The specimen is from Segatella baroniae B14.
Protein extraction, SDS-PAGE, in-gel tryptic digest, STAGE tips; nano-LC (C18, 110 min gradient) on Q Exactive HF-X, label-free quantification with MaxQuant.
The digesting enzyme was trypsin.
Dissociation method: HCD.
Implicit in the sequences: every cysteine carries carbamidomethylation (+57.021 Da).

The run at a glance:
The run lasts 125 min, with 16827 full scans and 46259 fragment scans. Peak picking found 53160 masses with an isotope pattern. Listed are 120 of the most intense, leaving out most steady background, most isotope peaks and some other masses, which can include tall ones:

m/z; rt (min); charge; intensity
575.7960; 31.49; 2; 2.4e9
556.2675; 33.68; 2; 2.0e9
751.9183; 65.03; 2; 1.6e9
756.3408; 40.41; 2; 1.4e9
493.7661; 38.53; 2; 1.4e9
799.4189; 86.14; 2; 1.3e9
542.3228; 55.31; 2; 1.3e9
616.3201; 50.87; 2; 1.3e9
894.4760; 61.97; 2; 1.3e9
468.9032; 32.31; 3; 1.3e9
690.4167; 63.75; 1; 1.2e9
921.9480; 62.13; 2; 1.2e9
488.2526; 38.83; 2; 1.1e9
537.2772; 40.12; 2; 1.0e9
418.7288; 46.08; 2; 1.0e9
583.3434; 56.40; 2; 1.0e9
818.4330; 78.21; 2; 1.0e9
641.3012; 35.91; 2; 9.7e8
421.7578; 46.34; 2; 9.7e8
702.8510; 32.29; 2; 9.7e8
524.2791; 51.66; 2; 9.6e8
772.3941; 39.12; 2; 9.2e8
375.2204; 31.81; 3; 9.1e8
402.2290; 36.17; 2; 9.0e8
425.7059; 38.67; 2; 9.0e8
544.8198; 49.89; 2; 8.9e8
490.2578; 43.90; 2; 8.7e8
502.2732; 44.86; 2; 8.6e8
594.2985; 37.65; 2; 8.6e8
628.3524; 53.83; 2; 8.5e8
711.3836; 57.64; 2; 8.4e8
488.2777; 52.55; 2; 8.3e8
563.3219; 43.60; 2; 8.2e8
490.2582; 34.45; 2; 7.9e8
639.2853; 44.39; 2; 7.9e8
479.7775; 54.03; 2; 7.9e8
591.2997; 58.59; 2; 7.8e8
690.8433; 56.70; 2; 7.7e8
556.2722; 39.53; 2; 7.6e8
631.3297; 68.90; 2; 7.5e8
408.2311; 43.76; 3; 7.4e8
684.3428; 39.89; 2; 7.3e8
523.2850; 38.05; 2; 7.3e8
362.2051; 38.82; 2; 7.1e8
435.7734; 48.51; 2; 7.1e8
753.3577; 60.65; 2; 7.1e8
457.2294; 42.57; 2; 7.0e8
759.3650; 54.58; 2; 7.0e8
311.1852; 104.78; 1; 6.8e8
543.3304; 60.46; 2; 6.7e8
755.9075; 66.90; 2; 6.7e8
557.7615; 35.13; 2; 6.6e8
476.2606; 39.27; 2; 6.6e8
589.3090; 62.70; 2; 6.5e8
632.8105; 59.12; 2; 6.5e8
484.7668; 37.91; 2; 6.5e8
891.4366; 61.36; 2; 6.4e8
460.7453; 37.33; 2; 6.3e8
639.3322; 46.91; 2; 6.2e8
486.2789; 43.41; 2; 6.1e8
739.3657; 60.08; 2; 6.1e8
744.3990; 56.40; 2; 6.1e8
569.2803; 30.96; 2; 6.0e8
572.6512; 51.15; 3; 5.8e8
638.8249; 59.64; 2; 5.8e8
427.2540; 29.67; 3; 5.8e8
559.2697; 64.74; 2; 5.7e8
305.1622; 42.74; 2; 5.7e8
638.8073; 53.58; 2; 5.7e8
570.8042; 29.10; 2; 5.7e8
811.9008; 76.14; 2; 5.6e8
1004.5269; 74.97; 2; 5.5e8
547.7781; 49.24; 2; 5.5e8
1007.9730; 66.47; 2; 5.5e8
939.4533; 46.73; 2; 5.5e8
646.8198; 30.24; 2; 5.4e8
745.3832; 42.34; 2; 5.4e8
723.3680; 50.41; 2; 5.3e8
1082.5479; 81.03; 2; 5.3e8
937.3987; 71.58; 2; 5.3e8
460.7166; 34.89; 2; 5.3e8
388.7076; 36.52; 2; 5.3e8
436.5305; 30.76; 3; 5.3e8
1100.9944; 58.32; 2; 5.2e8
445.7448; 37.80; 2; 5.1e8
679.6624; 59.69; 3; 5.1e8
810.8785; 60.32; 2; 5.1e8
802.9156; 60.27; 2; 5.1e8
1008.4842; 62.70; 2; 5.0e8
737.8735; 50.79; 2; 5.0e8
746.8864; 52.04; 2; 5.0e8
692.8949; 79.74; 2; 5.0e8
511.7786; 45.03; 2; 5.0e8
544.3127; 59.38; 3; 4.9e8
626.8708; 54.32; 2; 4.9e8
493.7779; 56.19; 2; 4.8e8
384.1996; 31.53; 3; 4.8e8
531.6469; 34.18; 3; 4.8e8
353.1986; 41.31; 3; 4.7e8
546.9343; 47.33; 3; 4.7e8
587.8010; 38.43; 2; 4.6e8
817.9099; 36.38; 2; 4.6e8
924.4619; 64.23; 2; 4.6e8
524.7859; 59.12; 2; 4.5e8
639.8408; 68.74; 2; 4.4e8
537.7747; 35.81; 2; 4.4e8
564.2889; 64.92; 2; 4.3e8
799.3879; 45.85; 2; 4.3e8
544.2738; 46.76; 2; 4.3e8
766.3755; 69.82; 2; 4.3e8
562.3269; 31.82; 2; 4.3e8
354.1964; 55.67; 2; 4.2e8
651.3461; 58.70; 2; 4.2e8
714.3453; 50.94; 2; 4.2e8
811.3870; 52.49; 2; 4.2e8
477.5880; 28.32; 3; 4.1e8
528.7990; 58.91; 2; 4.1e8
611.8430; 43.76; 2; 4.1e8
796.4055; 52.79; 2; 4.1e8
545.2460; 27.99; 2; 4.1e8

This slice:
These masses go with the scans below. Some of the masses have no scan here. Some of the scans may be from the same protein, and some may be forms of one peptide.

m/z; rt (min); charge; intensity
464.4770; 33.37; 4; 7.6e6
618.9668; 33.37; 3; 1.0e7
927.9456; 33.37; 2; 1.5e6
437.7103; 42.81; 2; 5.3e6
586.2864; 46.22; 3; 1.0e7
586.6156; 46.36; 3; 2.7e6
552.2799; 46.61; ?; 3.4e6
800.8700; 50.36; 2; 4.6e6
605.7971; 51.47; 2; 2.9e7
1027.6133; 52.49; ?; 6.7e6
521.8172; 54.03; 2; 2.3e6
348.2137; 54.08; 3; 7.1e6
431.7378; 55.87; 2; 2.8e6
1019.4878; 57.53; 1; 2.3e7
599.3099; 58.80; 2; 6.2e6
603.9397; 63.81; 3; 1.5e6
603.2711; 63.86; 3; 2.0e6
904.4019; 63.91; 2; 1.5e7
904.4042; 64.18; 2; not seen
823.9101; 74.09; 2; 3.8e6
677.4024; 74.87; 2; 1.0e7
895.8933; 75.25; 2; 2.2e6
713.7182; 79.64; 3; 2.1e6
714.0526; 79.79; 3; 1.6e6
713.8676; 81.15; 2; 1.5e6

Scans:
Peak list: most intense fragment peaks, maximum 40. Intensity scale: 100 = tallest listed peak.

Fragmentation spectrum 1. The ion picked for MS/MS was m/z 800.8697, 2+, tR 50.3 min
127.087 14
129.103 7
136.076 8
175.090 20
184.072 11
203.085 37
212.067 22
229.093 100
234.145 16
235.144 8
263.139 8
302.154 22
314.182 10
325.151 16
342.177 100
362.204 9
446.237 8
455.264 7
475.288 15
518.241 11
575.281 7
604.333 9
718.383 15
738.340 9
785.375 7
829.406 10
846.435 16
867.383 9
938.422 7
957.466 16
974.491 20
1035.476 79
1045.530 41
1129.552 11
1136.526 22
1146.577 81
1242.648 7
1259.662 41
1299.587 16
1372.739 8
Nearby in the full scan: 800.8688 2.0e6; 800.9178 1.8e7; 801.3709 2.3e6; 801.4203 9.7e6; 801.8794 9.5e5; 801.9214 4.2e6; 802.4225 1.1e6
Annotated peaks:
446.24: y4
575.28: y5 +E
738.34: y6 +Y
867.38: y7 +E
938.42: y8 +A
1035.48: y9 +P
518.24: y9²⁺
1136.53: y10 +T
1299.59: y11 +Y
203.09: b2 +AM
302.15: b3 +V
129.10: y1-H2O
175.09: a2
136.08: imm Y
Top hit: AMVYTPAEYEQGNK
Match confidence: very high, 99%
From: Putative acetylxylan esterase (PBR_1373, D7SFG5, Segatella baroniae)
Likely interfering peptide: NNLLTAQQNELQSK [z=2] - b2 229.09, y2 234.15, b3 342.18, y3 362.20, b4 455.26, y4 475.29, y5 604.33, y7 846.44, y8 974.49, y9 1045.53, y10 1146.58, y11 1259.66, y12 1372.74

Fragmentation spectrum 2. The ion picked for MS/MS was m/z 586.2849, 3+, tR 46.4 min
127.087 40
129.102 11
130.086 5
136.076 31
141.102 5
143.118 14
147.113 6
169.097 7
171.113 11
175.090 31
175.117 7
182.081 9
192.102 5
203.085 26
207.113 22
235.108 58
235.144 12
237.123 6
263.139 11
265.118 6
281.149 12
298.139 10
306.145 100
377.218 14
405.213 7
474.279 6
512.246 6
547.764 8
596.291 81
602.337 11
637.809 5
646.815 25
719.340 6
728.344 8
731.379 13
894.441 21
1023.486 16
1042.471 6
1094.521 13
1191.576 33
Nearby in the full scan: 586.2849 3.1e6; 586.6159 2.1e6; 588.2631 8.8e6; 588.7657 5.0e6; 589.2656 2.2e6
Relative to scan 1, the neutral mass is about 156.11 Da heavier. Shared peaks include that scan's b2. Moved by the same mass: that scan's y4 to 602.34 (y5 here), y5 to 731.38 (y6 here), y6 to 894.44 (y7 here), y7 to 1023.49 (y8 here), y8 to 1094.52 (y9 here).
Annotated peaks:
175.12: y1 +R
474.28: y4 +GNK
602.34: y5 +Q
731.38: y6 +E
894.44: y7 +Y
1023.49: y8 +E
512.25: y8²⁺
1094.52: y9 +A
547.76: y9²⁺
1191.58: y10 +P
596.29: y10²⁺
646.82: y11²⁺ +T
728.34: y12²⁺ +Y
203.09: b2 +AM
637.81: y11-H2O²⁺
719.34: y12-H2O²⁺
175.09: a2
141.10: internal PA-CO
169.10: internal PA
235.14: internal VY-CO
237.12: internal YT-CO
263.14: internal VY
265.12: internal YT
298.14: internal PAE
136.08: imm Y
Top hit: AMVYTPAEYEQGNKR
Match confidence: high, 90%
From: Putative acetylxylan esterase (PBR_1373, D7SFG5, Segatella baroniae)

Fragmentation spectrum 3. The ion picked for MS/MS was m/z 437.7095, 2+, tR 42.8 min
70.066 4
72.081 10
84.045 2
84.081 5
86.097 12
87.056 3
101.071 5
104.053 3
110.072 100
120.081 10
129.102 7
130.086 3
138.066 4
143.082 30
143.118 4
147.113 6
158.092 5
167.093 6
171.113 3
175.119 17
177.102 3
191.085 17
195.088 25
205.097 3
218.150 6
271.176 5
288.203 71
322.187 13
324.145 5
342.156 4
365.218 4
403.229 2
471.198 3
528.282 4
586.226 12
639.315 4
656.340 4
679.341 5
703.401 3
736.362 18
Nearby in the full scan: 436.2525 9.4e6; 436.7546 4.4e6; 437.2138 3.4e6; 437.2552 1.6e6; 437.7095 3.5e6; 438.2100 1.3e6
Annotated peaks:
147.11: y1 +K
218.15: y2 +A
365.22: y3 +F
528.28: y4 +Y
656.34: y5 +Q
129.10: y1-H2O
130.09: y1-NH3
639.32: y5-NH3
191.09: a2
84.05: imm Q-NH3
84.08: imm K-NH3
101.07: imm Q
104.05: imm M
120.08: imm F
Top hit: SMQYFAK
Match confidence: high, 90%
From: Putative acetylxylan esterase (PBR_1373, D7SFG5, Segatella baroniae)

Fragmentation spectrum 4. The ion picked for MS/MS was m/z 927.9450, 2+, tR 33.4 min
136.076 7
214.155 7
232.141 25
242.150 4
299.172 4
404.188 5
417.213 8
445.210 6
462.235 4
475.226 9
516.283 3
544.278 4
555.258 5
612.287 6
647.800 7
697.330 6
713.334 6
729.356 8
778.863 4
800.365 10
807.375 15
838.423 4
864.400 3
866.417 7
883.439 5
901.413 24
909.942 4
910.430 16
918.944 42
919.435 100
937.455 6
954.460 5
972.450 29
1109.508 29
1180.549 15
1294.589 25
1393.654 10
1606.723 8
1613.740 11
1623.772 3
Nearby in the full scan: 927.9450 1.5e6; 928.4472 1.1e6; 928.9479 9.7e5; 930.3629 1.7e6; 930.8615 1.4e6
Annotated peaks:
232.14: y2 +GR
404.19: y4 +GD
475.23: y5 +A
612.29: y6 +H
713.33: y7 +T
800.37: y8 +S
901.41: y9 +T
972.45: y10 +A
1109.51: y11 +H
555.26: y11²⁺
1180.55: y12 +A
1294.59: y13 +N
647.80: y13²⁺
1393.65: y14 +V
697.33: y14²⁺
778.86: y15²⁺ +Y
1613.74: y16 +G
807.38: y16²⁺
242.15: b2 +QI
299.17: b3 +G
462.24: b4 +Y
883.44: b8
445.21: b4-NH3
544.28: b5-NH3
729.36: b7-NH3
866.42: b8-NH3
937.46: b9-NH3
1606.72: b16-NH3
214.16: a2
918.94: parent-H2O²⁺
919.44: parent-NH3²⁺
136.08: imm Y
Top hit: QIGYVNAHATSTHAGDGR
Match confidence: very high, 99%
From: 3-oxoacyl-[acyl-carrier-protein] synthase 1 (PBR_1719, D8DVZ8, Segatella baroniae)

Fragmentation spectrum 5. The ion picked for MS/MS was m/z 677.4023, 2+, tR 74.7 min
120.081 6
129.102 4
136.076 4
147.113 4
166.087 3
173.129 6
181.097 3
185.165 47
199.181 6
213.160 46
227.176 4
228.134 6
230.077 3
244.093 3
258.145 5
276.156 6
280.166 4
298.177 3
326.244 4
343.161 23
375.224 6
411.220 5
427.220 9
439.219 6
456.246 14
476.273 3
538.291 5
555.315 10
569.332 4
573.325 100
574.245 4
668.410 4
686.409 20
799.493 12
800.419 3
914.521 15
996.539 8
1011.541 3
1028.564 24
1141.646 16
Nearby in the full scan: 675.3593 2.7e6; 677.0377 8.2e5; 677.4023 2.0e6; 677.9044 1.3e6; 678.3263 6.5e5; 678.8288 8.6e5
Annotated peaks:
147.11: y1 +K
276.16: y2 +E
375.22: y3 +V
476.27: y4 +T
573.33: y5 +P
686.41: y6 +I
799.49: y7 +L
914.52: y8 +D
1028.56: y9 +N
1141.65: y10 +L
213.16: b2 +VL
326.24: b3 +L
555.32: b5 +ND
129.10: y1-H2O
258.15: y2-H2O
1011.54: y9-NH3
538.29: b5-NH3
185.17: a2
199.18: internal LL-CO
227.18: internal LL
228.13: internal LN
230.08: internal ND
280.17: internal PTV-H2O
298.18: internal PTV
343.16: internal LND
427.22: internal PTVE
456.25: internal LLND
Top hit: VLLNDLIPTVEK
Match confidence: very high, 99%
From: Putative acetylxylan esterase (PBR_1373, D7SFG5, Segatella baroniae)

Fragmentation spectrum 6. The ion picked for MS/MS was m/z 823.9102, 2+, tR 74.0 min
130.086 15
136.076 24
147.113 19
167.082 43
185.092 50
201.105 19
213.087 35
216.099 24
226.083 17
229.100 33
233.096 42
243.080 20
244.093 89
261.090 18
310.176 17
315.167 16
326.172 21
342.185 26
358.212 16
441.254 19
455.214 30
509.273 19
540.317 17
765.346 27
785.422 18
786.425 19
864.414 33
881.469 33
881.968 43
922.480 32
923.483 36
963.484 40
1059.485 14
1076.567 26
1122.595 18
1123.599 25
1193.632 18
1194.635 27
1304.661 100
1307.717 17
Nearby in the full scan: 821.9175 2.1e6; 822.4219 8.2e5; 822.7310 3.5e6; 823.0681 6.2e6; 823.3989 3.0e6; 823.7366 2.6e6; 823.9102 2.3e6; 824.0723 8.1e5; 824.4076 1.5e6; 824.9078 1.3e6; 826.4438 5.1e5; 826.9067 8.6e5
Annotated peaks:
147.11: y1 +K
765.35: y7
864.41: y8 +V
963.48: y9 +V
1076.57: y10 +I
1304.66: y12 +PM
244.09: b3 +GDA
130.09: y1-NH3
226.08: b3-H2O
216.10: a3
342.19: internal PMI
441.25: internal VPMI
Top hit: GDAVPMIVVMESGDVK
Match confidence: high, 90%
From: Putative acetylxylan esterase (PBR_1373, D7SFG5, Segatella baroniae)
Likely interfering peptide: EMENTTPDLELATVHYLGAAYK [z=3] - b2 261.09, y2 310.18, y5 509.27, y7 785.42, y8 922.48, y10 1122.60, y11 1193.63

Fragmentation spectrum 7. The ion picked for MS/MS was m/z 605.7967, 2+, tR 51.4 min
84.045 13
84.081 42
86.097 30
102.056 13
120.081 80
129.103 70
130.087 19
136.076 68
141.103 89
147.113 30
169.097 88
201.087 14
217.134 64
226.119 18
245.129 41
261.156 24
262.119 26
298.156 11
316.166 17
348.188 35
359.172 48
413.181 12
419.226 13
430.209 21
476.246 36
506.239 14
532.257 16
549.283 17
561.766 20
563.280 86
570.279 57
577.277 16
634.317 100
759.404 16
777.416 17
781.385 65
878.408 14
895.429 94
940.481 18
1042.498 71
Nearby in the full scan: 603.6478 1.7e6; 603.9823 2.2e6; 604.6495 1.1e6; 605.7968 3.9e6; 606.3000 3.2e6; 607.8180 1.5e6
Annotated peaks:
147.11: y1 +K
261.16: y2 +N
348.19: y3 +S
419.23: y4 +A
476.25: y5 +G
563.28: y6 +S
634.32: y7 +A
781.39: y8 +F
895.43: y9 +N
1042.50: y10 +F
570.28: y11²⁺ +P
169.10: b2 +AP
316.17: b3 +F
430.21: b4 +N
577.28: b5 +F
129.10: y1-H2O
130.09: y1-NH3
878.41: y9-NH3
561.77: y11-NH3²⁺
298.16: b3-H2O
413.18: b4-NH3
141.10: a2
549.28: a5
217.13: internal PF-CO
245.13: internal PF
262.12: internal FN
359.17: internal PFN
506.24: internal PFNF
84.08: imm K-NH3
120.08: imm F
Top hit: APFNFASGASNK
Match confidence: very high, 99%
From: Putative acetylxylan esterase (PBR_1373, D7SFG5, Segatella baroniae)

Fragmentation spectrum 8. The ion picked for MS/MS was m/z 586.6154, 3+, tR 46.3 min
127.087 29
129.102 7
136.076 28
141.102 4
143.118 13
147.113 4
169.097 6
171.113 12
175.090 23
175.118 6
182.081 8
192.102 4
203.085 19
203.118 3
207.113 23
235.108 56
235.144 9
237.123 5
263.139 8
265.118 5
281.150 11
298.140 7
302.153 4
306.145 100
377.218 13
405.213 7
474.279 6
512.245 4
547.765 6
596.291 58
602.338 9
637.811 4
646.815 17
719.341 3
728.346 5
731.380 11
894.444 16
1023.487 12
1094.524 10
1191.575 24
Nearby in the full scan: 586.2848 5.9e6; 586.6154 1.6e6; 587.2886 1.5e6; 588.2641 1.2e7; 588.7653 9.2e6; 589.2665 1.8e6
Annotated peaks:
175.12: y1 +R
474.28: y4 +GNK
602.34: y5 +Q
731.38: y6 +E
894.44: y7 +Y
1023.49: y8 +E
512.25: y8²⁺
1094.52: y9 +A
547.77: y9²⁺
1191.58: y10 +P
596.29: y10²⁺
646.82: y11²⁺ +T
728.35: y12²⁺ +Y
203.09: b2 +AM
302.15: b3 +V
637.81: y11-H2O²⁺
719.34: y12-H2O²⁺
175.09: a2
141.10: internal PA-CO
169.10: internal PA
235.14: internal VY-CO
237.12: internal YT-CO
263.14: internal VY
265.12: internal YT
298.14: internal PAE
136.08: imm Y
Top hit: AMVYTPAEYEQGNKR with an M+1 precursor
Match confidence: very high, 99%
From: Putative acetylxylan esterase (PBR_1373, D7SFG5, Segatella baroniae)

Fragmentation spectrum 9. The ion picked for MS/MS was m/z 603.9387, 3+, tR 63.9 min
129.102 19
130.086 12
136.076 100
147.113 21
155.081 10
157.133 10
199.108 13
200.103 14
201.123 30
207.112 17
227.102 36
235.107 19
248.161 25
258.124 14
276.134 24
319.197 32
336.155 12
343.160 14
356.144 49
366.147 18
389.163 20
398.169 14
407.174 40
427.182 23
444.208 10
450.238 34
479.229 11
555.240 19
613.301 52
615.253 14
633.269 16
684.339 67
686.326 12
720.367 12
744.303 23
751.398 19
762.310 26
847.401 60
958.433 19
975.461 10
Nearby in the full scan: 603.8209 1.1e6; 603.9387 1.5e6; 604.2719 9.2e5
Annotated peaks:
147.11: y1 +K
248.16: y2 +T
319.20: y3 +A
450.24: y4 +M
613.30: y5 +Y
684.34: y6 +A
847.40: y7 +Y
975.46: y8 +Q
276.13: b2 +QF
407.17: b3 +M
633.27: b5 +PE
762.31: b6 +E
129.10: y1-H2O
130.09: y1-NH3
958.43: y8-NH3
479.23: y8-H2O²⁺
258.12: b2-H2O
389.16: b3-H2O
615.25: b5-H2O
744.30: b6-H2O
199.11: internal PE-CO
200.10: internal AQ
207.11: internal YA-CO
227.10: internal PE
235.11: internal YA
356.14: internal PEE
366.15: internal AYM
398.17: internal YAY
427.18: internal PEEA
555.24: internal PEEAQ
136.08: imm Y
Top hit: QFMPEEAQYAYMATK with an M+2 precursor
Match confidence: very high, 99%
From: 3-oxoacyl-[acyl-carrier-protein] synthase 1 (PBR_1719, D8DVZ8, Segatella baroniae)

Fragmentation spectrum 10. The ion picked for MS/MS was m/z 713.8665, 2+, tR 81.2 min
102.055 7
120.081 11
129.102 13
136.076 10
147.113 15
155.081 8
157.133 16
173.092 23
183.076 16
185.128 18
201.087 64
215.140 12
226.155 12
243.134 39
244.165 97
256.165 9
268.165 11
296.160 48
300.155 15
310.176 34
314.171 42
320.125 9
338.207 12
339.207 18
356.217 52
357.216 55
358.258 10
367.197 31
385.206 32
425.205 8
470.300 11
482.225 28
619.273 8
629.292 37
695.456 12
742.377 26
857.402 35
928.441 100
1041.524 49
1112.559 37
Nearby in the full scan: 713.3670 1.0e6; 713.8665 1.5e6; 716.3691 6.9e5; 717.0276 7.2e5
Annotated peaks:
147.11: y1 +K
310.18: y2 +Y
425.21: y3 +D
482.23: y4 +G
629.29: y5 +F
742.38: y6 +I
857.40: y7 +D
928.44: y8 +A
1041.52: y9 +I
1112.56: y10 +A
201.09: b2 +EA
314.17: b3 +L
385.21: b4 +A
129.10: y1-H2O
183.08: b2-H2O
296.16: b3-H2O
367.20: b4-H2O
102.06: a1
173.09: a2
157.13: internal AL-CO
185.13: internal AL
256.17: internal ALA
300.16: internal IAD
320.13: internal FGD
120.08: imm F
136.08: imm Y
Top hit: EALAIADIFGDYK with an M+1 precursor
Match confidence: very high, 99%
From: 3-oxoacyl-[acyl-carrier-protein] synthase 1 (PBR_1719, D8DVZ8, Segatella baroniae)

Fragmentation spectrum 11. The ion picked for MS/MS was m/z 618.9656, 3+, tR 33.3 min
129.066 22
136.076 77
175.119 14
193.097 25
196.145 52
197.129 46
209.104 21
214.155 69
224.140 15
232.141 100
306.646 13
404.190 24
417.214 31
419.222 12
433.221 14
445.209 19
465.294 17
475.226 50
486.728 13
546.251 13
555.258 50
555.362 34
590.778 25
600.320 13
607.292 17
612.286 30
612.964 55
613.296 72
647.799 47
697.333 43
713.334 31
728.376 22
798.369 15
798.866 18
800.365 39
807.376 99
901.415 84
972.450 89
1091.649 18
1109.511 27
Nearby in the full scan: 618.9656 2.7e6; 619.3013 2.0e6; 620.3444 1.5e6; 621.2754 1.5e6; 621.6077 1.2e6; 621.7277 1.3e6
Same neutral mass as scan 4, in a different charge state and at about the same time. Shared peaks include scan 4's y8, y9, y10, y11, y11²⁺, y13²⁺, y14²⁺ and y16²⁺.
Annotated peaks:
175.12: y1 +R
232.14: y2 +G
404.19: y4 +GD
475.23: y5 +A
612.29: y6 +H
306.65: y6²⁺
713.33: y7 +T
800.37: y8 +S
901.42: y9 +T
972.45: y10 +A
486.73: y10²⁺
1109.51: y11 +H
555.26: y11²⁺
590.78: y12²⁺ +A
647.80: y13²⁺ +N
697.33: y14²⁺ +V
807.38: y16²⁺ +GY
546.25: y11-H2O²⁺
798.37: y16-H2O²⁺
798.87: y16-NH3²⁺
224.14: b2-H2O
445.21: b4-NH3
728.38: b7-H2O
433.22: b8-H2O²⁺
214.16: a2
612.96: parent-H2O³⁺
613.30: parent-NH3³⁺
129.07: internal AG
209.10: internal AH
136.08: imm Y
Top hit: QIGYVNAHATSTHAGDGR
Match confidence: very high, 99%
From: 3-oxoacyl-[acyl-carrier-protein] synthase 1 (PBR_1719, D8DVZ8, Segatella baroniae)

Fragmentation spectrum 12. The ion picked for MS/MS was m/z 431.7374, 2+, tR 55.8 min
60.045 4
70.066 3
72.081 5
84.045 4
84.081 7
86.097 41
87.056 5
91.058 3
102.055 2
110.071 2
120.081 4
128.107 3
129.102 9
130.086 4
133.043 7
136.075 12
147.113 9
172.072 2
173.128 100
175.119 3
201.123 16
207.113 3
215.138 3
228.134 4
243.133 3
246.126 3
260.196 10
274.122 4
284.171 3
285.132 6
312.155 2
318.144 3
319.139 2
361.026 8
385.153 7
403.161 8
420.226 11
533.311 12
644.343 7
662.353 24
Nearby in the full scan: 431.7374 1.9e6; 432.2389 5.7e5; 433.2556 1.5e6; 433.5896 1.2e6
Annotated peaks:
147.11: y1 +K
260.20: y2 +L
420.23: y3 +C
533.31: y4 +L
662.35: y5 +E
201.12: b2 +SL
129.10: y1-H2O
130.09: y1-NH3
644.34: y5-H2O
312.16: b3-H2O
60.05: a1
173.13: a2
215.14: internal LE-CO
243.13: internal LE
246.13: internal LC-CO
274.12: internal LC
385.15: internal ELC-H2O
403.16: internal ELC
84.05: imm E-H2O
84.08: imm K-NH3
86.10: imm L/I
102.06: imm E
133.04: imm C(cam)
Top hit: SLELCLK
Match confidence: very high, 99%
From: 3-oxoacyl-[acyl-carrier-protein] synthase 1 (PBR_1719, D8DVZ8, Segatella baroniae)

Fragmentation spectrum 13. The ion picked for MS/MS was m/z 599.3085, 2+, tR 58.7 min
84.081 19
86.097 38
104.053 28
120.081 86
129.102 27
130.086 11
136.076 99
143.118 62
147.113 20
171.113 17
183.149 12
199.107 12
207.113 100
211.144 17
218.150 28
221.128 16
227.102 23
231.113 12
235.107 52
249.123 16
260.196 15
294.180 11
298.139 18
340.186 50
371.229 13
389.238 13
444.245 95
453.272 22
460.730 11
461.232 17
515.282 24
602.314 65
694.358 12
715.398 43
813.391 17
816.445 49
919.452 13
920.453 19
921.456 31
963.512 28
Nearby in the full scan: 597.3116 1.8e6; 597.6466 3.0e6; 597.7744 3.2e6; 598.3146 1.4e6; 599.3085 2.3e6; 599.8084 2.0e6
Annotated peaks:
147.11: y1 +K
218.15: y2 +A
444.25: y4 +PE
515.28: y5 +A
602.31: y6 +S
715.40: y7 +L
816.45: y8 +T
963.51: y9 +F
235.11: b2 +AY
129.10: y1-H2O
130.09: y1-NH3
207.11: a2
199.11: internal PE-CO
221.13: internal FT-CO
227.10: internal PE
231.11: internal FT-H2O
249.12: internal FT
298.14: internal APE
84.08: imm K-NH3
86.10: imm L/I
120.08: imm F
136.08: imm Y
Top hit: AYFTLSAPEAK
Match confidence: very high, 99%
From: Putative acetylxylan esterase (PBR_1373, D7SFG5, Segatella baroniae)

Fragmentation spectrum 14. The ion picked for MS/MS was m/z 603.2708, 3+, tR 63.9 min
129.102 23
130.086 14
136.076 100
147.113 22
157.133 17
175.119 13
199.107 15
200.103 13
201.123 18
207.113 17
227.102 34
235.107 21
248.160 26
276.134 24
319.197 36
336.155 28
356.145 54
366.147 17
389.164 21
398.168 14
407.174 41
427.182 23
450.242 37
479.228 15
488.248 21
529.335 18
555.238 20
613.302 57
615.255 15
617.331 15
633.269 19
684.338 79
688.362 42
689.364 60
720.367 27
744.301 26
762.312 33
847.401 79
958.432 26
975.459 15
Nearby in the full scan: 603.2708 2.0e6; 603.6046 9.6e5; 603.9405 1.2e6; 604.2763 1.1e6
Annotated peaks:
147.11: y1 +K
248.16: y2 +T
319.20: y3 +A
450.24: y4 +M
613.30: y5 +Y
684.34: y6 +A
847.40: y7 +Y
975.46: y8 +Q
276.13: b2 +QF
407.17: b3 +M
633.27: b5 +PE
762.31: b6 +E
129.10: y1-H2O
130.09: y1-NH3
958.43: y8-NH3
479.23: y8-H2O²⁺
389.16: b3-H2O
615.26: b5-H2O
744.30: b6-H2O
199.11: internal PE-CO
200.10: internal AQ
207.11: internal YA-CO
227.10: internal PE
235.11: internal YA
356.15: internal PEE
366.15: internal AYM
398.17: internal YAY
427.18: internal PEEA
555.24: internal PEEAQ
136.08: imm Y
Top hit: QFMPEEAQYAYMATK
Match confidence: very high, 99%
From: 3-oxoacyl-[acyl-carrier-protein] synthase 1 (PBR_1719, D8DVZ8, Segatella baroniae)

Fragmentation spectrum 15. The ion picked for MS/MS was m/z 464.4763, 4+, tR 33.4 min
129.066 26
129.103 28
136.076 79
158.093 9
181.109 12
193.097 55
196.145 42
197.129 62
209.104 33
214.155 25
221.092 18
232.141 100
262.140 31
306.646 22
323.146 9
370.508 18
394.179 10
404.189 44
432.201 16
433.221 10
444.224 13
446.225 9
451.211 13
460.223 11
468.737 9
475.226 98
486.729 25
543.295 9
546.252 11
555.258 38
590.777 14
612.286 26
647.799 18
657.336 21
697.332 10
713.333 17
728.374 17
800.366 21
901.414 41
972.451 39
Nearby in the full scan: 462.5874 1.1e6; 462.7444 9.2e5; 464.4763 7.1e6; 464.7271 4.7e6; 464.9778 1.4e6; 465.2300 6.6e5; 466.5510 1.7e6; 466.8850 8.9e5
The same neutral mass as scan 4, at another charge and at about the same time. Recurring here: that scan's y6, y7, y8, y9, y10, y11²⁺, y13²⁺ and y14²⁺.
Annotated peaks:
232.14: y2 +GR
404.19: y4 +GD
475.23: y5 +A
612.29: y6 +H
306.65: y6²⁺
713.33: y7 +T
800.37: y8 +S
901.41: y9 +T
451.21: y9²⁺
972.45: y10 +A
486.73: y10²⁺
555.26: y11²⁺ +H
370.51: y11³⁺
590.78: y12²⁺ +A
647.80: y13²⁺ +N
432.20: y13³⁺
697.33: y14²⁺ +V
158.09: y1-NH3
546.25: y11-H2O²⁺
444.22: b4-H2O
543.30: b5-H2O
657.34: b6-H2O
728.37: b7-H2O
433.22: b8-H2O²⁺
468.74: b9-H2O²⁺
214.16: a2
460.22: parent-NH3⁴⁺
129.07: internal AG
181.11: internal AH-CO
193.10: internal GY-CO
209.10: internal AH
221.09: internal GY
323.15: internal NAH
136.08: imm Y
Top hit: QIGYVNAHATSTHAGDGR
Match confidence: very high, 99%
From: 3-oxoacyl-[acyl-carrier-protein] synthase 1 (PBR_1719, D8DVZ8, Segatella baroniae)

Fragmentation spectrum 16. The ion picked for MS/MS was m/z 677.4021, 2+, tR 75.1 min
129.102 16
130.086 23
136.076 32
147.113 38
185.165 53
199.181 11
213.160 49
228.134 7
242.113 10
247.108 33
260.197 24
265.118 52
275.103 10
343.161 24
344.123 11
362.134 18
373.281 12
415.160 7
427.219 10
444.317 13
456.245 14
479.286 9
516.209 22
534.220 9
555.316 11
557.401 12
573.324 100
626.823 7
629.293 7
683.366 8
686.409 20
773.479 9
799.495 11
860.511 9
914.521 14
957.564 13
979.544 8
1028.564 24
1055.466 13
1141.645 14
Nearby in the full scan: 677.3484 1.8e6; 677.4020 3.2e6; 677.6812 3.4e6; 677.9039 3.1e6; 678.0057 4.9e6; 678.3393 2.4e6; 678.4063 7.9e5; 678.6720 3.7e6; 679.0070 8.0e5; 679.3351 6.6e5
The same precursor as scan 5 and at about the same time. Recurring here: scan 5's b5, y1, y5, y6, y7, y8, y9 and y10.
Annotated peaks:
147.11: y1 +K
573.32: y5
686.41: y6 +I
799.50: y7 +L
914.52: y8 +D
1028.56: y9 +N
1141.65: y10 +L
213.16: b2 +VL
555.32: b5 +LND
129.10: y1-H2O
130.09: y1-NH3
185.17: a2
228.13: internal LN
343.16: internal LND
427.22: internal PTVE
456.25: internal LLND
Top hit: VLLNDLIPTVEK
Match confidence: very high, 99%
From: Putative acetylxylan esterase (PBR_1373, D7SFG5, Segatella baroniae)

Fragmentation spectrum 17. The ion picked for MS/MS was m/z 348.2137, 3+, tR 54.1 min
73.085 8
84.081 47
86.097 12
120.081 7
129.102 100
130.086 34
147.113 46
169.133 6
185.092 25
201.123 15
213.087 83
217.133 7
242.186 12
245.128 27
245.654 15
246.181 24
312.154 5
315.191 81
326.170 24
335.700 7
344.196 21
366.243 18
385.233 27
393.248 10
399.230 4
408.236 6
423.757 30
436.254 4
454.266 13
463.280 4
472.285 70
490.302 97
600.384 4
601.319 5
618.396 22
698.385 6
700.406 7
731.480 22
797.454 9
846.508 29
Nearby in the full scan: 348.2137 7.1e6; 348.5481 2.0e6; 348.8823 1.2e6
Annotated peaks:
147.11: y1 +K
246.18: y2 +V
393.25: y3 +F
490.30: y4 +P
245.65: y4²⁺
618.40: y5 +K
731.48: y6 +L
366.24: y6²⁺
846.51: y7 +D
423.76: y7²⁺
472.29: y8²⁺ +P
315.19: y8³⁺
312.15: b3 +VPD
797.45: b7
399.23: b7²⁺
129.10: y1-H2O
130.09: y1-NH3
463.28: y8-H2O²⁺
169.13: a2
185.09: internal PD-CO
213.09: internal PD
217.13: internal PF-CO
242.19: internal LK
245.13: internal PF
326.17: internal PDL
344.20: internal PFV
454.27: internal PDLK
698.39: internal PDLKPF
84.08: imm K-NH3
86.10: imm L/I
120.08: imm F
Top hit: VPDLKPFVK
Match confidence: very high, 99%
From: 3-oxoacyl-[acyl-carrier-protein] synthase 1 (PBR_1719, D8DVZ8, Segatella baroniae)

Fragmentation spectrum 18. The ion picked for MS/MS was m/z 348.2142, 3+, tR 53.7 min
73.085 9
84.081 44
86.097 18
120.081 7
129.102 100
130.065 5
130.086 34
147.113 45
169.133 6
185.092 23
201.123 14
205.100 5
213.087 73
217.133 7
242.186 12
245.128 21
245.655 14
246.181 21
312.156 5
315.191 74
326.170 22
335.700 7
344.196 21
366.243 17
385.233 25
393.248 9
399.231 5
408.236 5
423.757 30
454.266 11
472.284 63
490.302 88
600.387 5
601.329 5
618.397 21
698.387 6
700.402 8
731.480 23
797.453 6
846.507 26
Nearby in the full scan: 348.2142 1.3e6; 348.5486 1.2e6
Same precursor as scan 17 and at about the same time. Shared peaks include that scan's y4²⁺, y5, y6, y6²⁺, y7, y7²⁺, y8²⁺ and y8³⁺.
Annotated peaks:
147.11: y1 +K
246.18: y2 +V
393.25: y3 +F
490.30: y4 +P
245.66: y4²⁺
618.40: y5 +K
731.48: y6 +L
366.24: y6²⁺
846.51: y7 +D
423.76: y7²⁺
472.28: y8²⁺ +P
315.19: y8³⁺
312.16: b3 +VPD
797.45: b7
399.23: b7²⁺
129.10: y1-H2O
130.09: y1-NH3
169.13: a2
185.09: internal PD-CO
213.09: internal PD
217.13: internal PF-CO
242.19: internal LK
245.13: internal PF
326.17: internal PDL
344.20: internal PFV
454.27: internal PDLK
698.39: internal PDLKPF
84.08: imm K-NH3
86.10: imm L/I
120.08: imm F
Top hit: VPDLKPFVK
Match confidence: very high, 99%
From: 3-oxoacyl-[acyl-carrier-protein] synthase 1 (PBR_1719, D8DVZ8, Segatella baroniae)

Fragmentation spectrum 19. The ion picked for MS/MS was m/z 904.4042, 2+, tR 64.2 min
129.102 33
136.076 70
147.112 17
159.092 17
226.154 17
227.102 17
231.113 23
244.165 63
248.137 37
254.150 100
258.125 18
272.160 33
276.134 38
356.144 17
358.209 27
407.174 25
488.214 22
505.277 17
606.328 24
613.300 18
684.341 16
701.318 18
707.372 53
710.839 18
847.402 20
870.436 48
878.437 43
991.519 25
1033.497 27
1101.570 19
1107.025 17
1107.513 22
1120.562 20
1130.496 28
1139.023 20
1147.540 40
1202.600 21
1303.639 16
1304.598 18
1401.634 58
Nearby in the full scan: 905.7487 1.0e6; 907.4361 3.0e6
The same neutral mass as scan 14, in a different charge state and at about the same time. Recurring here: that scan's b2, b3, y1, y5, y6 and y7.
Annotated peaks:
147.11: y1 +K
613.30: y5
684.34: y6 +A
847.40: y7 +Y
1401.63: y12
701.32: y12²⁺
276.13: b2 +QF
407.17: b3 +M
129.10: y1-H2O
258.13: b2-H2O
248.14: a2
356.14: internal PEE
136.08: imm Y
Top hit: QFMPEEAQYAYMATK
Match confidence: very high, 99%
From: 3-oxoacyl-[acyl-carrier-protein] synthase 1 (PBR_1719, D8DVZ8, Segatella baroniae)

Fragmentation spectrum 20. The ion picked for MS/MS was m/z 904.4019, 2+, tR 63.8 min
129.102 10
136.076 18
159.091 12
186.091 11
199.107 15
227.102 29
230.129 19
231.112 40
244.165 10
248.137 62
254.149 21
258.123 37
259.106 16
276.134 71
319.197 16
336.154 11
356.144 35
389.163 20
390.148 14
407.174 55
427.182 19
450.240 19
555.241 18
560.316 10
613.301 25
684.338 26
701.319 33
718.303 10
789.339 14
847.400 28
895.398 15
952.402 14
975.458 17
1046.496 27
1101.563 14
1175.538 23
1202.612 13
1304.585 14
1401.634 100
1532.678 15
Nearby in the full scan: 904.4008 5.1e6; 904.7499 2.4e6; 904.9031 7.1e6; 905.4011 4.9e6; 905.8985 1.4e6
Same neutral mass as scan 14, in a different charge state and at about the same time. Shared peaks include scan 14's b2, b3, y3, y4, y5, y6, y7 and y8.
Annotated peaks:
319.20: y3 +ATK
450.24: y4 +M
613.30: y5 +Y
684.34: y6 +A
847.40: y7 +Y
975.46: y8 +Q
1046.50: y9 +A
1175.54: y10 +E
1304.59: y11 +E
1401.63: y12 +P
701.32: y12²⁺
1532.68: y13 +M
276.13: b2 +QF
407.17: b3 +M
129.10: y1-H2O
258.12: b2-H2O
259.11: b2-NH3
389.16: b3-H2O
390.15: b3-NH3
248.14: a2
895.40: parent-H2O²⁺
199.11: internal PE-CO
227.10: internal PE
356.14: internal PEE
427.18: internal PEEA
555.24: internal PEEAQ
718.30: internal PEEAQY
136.08: imm Y
Top hit: QFMPEEAQYAYMATK
Match confidence: very high, 99%
From: 3-oxoacyl-[acyl-carrier-protein] synthase 1 (PBR_1719, D8DVZ8, Segatella baroniae)

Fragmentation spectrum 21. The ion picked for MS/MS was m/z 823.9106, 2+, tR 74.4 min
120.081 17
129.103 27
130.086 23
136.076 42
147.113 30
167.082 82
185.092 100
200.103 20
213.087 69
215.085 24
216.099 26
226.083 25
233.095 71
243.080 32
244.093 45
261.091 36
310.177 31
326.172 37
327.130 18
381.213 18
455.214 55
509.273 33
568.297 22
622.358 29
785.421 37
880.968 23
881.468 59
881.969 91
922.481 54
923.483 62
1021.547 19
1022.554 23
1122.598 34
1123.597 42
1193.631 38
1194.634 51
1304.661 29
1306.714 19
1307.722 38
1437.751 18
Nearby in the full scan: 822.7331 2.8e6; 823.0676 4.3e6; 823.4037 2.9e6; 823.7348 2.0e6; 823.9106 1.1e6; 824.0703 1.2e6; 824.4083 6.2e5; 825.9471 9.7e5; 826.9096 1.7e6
Same precursor as scan 6 and at about the same time. The peaks in common include scan 6's b3, y1 and y12.
Annotated peaks:
147.11: y1 +K
1304.66: y12
244.09: b3 +GDA
129.10: y1-H2O
130.09: y1-NH3
226.08: b3-H2O
216.10: a3
Top hit: GDAVPMIVVMESGDVK
Match confidence: low, 60%
Alternative assignments: anything else [low, 40%]
From: Putative acetylxylan esterase (PBR_1373, D7SFG5, Segatella baroniae), if the peptide is right
Likely interfering peptide: EMENTTPDLELATVHYLGAAYK [z=3] - b2 261.09, y2 310.18, y3 381.21, y5 509.27, y6 622.36, y7 785.42, y8 922.48, y9 1021.55, y10 1122.60, y11 1193.63, y12 1306.71

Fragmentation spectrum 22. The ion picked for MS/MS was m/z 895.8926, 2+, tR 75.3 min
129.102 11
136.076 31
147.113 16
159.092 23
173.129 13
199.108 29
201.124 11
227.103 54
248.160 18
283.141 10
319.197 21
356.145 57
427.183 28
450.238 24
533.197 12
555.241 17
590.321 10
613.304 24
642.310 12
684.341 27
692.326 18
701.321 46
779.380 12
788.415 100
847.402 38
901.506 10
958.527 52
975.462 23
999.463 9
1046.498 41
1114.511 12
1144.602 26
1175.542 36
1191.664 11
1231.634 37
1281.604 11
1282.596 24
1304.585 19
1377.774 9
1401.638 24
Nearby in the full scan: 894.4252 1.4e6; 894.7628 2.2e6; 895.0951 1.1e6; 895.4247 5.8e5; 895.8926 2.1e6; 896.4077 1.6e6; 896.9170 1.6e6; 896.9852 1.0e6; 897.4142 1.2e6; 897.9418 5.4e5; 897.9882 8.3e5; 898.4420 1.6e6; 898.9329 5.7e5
Compared with scan 20, the neutral mass is about 17.02 Da lighter. The peaks in common include scan 20's y6, y7, y8, y9, y10, y11, y12 and y12²⁺.
Annotated peaks:
147.11: y1 +K
248.16: y2 +T
319.20: y3 +A
450.24: y4 +M
613.30: y5 +Y
684.34: y6 +A
847.40: y7 +Y
975.46: y8 +Q
1046.50: y9 +A
1175.54: y10 +E
1304.59: y11 +E
1401.64: y12 +P
701.32: y12²⁺
129.10: y1-H2O
199.11: internal PE-CO
227.10: internal PE
356.15: internal PEE
427.18: internal PEEA
555.24: internal PEEAQ
136.08: imm Y
Top hit: [-17.0265]-QFMPEEAQYAYMATK
Match confidence: very high, 99%
From: 3-oxoacyl-[acyl-carrier-protein] synthase 1 (PBR_1719, D8DVZ8, Segatella baroniae)
Likely interfering peptide: DDSGWSWGLPTSNLEK [z=2] - y7 788.42, y8 901.51, y9 958.53, y10 1144.60, y11 1231.63

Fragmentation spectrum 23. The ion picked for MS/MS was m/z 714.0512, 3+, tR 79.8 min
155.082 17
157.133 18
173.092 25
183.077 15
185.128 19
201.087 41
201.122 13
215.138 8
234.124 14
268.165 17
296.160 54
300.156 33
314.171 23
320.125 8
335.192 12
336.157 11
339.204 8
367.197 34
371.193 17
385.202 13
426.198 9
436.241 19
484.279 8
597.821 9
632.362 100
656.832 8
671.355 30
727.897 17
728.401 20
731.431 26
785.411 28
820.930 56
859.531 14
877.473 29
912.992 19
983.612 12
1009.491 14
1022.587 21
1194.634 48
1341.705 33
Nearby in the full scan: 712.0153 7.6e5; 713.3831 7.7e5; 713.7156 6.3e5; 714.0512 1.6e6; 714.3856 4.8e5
Annotated peaks:
335.19: y3 +STK
436.24: y4 +T
632.36: y6 +PV
731.43: y7 +V
859.53: y8 +K
1022.59: y9 +Y
1194.63: y11 +GD
597.82: y11²⁺
1341.71: y12 +F
671.36: y12²⁺
727.90: y13²⁺ +I
785.41: y14²⁺ +D
820.93: y15²⁺ +A
877.47: y16²⁺ +I
912.99: y17²⁺ +A
201.09: b2 +EA
314.17: b3 +L
183.08: b2-H2O
296.16: b3-H2O
367.20: b4-H2O
173.09: a2
157.13: internal AL-CO
185.13: internal AL
201.12: internal VT
300.16: internal IAD
320.13: internal FGD
371.19: internal AIAD
728.40: y13²⁺ 13C
Top hit: EALAIADIFGDYKVPVTSTK with an M+2 precursor
Match confidence: very high, 99%
From: 3-oxoacyl-[acyl-carrier-protein] synthase 1 (PBR_1719, D8DVZ8, Segatella baroniae)

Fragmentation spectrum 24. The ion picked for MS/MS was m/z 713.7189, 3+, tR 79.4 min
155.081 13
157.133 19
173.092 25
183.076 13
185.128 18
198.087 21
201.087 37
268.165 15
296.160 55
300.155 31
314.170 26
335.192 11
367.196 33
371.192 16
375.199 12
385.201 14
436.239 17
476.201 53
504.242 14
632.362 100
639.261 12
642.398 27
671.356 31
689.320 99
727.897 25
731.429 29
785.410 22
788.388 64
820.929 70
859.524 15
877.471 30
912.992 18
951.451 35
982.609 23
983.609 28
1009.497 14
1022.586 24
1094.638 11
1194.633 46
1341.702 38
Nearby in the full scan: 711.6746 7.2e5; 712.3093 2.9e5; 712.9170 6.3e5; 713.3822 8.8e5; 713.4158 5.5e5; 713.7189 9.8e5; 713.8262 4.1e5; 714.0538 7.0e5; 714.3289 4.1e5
Annotated peaks:
335.19: y3 +STK
436.24: y4 +T
632.36: y6 +PV
731.43: y7 +V
859.52: y8 +K
1022.59: y9 +Y
1194.63: y11 +GD
1341.70: y12 +F
671.36: y12²⁺
727.90: y13²⁺ +I
785.41: y14²⁺ +D
820.93: y15²⁺ +A
877.47: y16²⁺ +I
912.99: y17²⁺ +A
201.09: b2 +EA
314.17: b3 +L
183.08: b2-H2O
296.16: b3-H2O
367.20: b4-H2O
173.09: a2
157.13: internal AL-CO
185.13: internal AL
300.16: internal IAD
371.19: internal AIAD
Top hit: EALAIADIFGDYKVPVTSTK with an M+1 precursor
Match confidence: very high, 99%
From: 3-oxoacyl-[acyl-carrier-protein] synthase 1 (PBR_1719, D8DVZ8, Segatella baroniae)

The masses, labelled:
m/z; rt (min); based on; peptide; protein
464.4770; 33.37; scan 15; QIGYVNAHATSTHAGDGR; 3-oxoacyl-[acyl-carrier-protein] synthase 1 (D8DVZ8)
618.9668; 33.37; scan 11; QIGYVNAHATSTHAGDGR; 3-oxoacyl-[acyl-carrier-protein] synthase 1 (D8DVZ8)
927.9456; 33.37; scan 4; QIGYVNAHATSTHAGDGR; 3-oxoacyl-[acyl-carrier-protein] synthase 1 (D8DVZ8)
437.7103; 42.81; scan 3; SMQYFAK; Putative acetylxylan esterase (D7SFG5)
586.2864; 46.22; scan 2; AMVYTPAEYEQGNKR; Putative acetylxylan esterase (D7SFG5)
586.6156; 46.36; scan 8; AMVYTPAEYEQGNKR with an M+1 precursor; Putative acetylxylan esterase (D7SFG5)
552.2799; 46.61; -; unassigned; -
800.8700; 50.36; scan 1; AMVYTPAEYEQGNK; Putative acetylxylan esterase (D7SFG5)
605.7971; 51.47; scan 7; APFNFASGASNK; Putative acetylxylan esterase (D7SFG5)
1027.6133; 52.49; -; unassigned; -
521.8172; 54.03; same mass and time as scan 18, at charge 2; VPDLKPFVK; 3-oxoacyl-[acyl-carrier-protein] synthase 1 (D8DVZ8)
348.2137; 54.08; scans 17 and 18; VPDLKPFVK; 3-oxoacyl-[acyl-carrier-protein] synthase 1 (D8DVZ8)
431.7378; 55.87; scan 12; SLELCLK; 3-oxoacyl-[acyl-carrier-protein] synthase 1 (D8DVZ8)
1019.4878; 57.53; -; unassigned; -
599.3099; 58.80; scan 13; AYFTLSAPEAK; Putative acetylxylan esterase (D7SFG5)
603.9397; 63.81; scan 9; QFMPEEAQYAYMATK with an M+2 precursor; 3-oxoacyl-[acyl-carrier-protein] synthase 1 (D8DVZ8)
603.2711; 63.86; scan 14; QFMPEEAQYAYMATK; 3-oxoacyl-[acyl-carrier-protein] synthase 1 (D8DVZ8)
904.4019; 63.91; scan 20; QFMPEEAQYAYMATK; 3-oxoacyl-[acyl-carrier-protein] synthase 1 (D8DVZ8)
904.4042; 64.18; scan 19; QFMPEEAQYAYMATK; 3-oxoacyl-[acyl-carrier-protein] synthase 1 (D8DVZ8)
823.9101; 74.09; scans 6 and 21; GDAVPMIVVMESGDVK; Putative acetylxylan esterase (D7SFG5)
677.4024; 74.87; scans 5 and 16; VLLNDLIPTVEK; Putative acetylxylan esterase (D7SFG5)
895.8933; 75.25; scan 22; [-17.0265]-QFMPEEAQYAYMATK; 3-oxoacyl-[acyl-carrier-protein] synthase 1 (D8DVZ8)
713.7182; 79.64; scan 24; EALAIADIFGDYKVPVTSTK with an M+1 precursor; 3-oxoacyl-[acyl-carrier-protein] synthase 1 (D8DVZ8)
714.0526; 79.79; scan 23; EALAIADIFGDYKVPVTSTK with an M+2 precursor; 3-oxoacyl-[acyl-carrier-protein] synthase 1 (D8DVZ8)
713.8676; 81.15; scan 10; EALAIADIFGDYK with an M+1 precursor; 3-oxoacyl-[acyl-carrier-protein] synthase 1 (D8DVZ8)

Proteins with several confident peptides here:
- Scans 1, 2, 3, 5, 6, 7, 8, 13 and 16: 7 peptides of Putative acetylxylan esterase (PBR_1373, D7SFG5, Segatella baroniae). These scans cover residues 58-68, 154-160, 168-182, 216-243 and 256-267 of its 392 residues. Scan 21 may belong here too.
- Scans 4, 9, 10, 11, 12, 14, 15, 17, 18, 19, 20, 22, 23 and 24: 6 peptides of 3-oxoacyl-[acyl-carrier-protein] synthase 1 (PBR_1719, D8DVZ8, Segatella baroniae). These scans cover residues 55-63, 68-82, 279-285 and 293-330 of its 406 residues.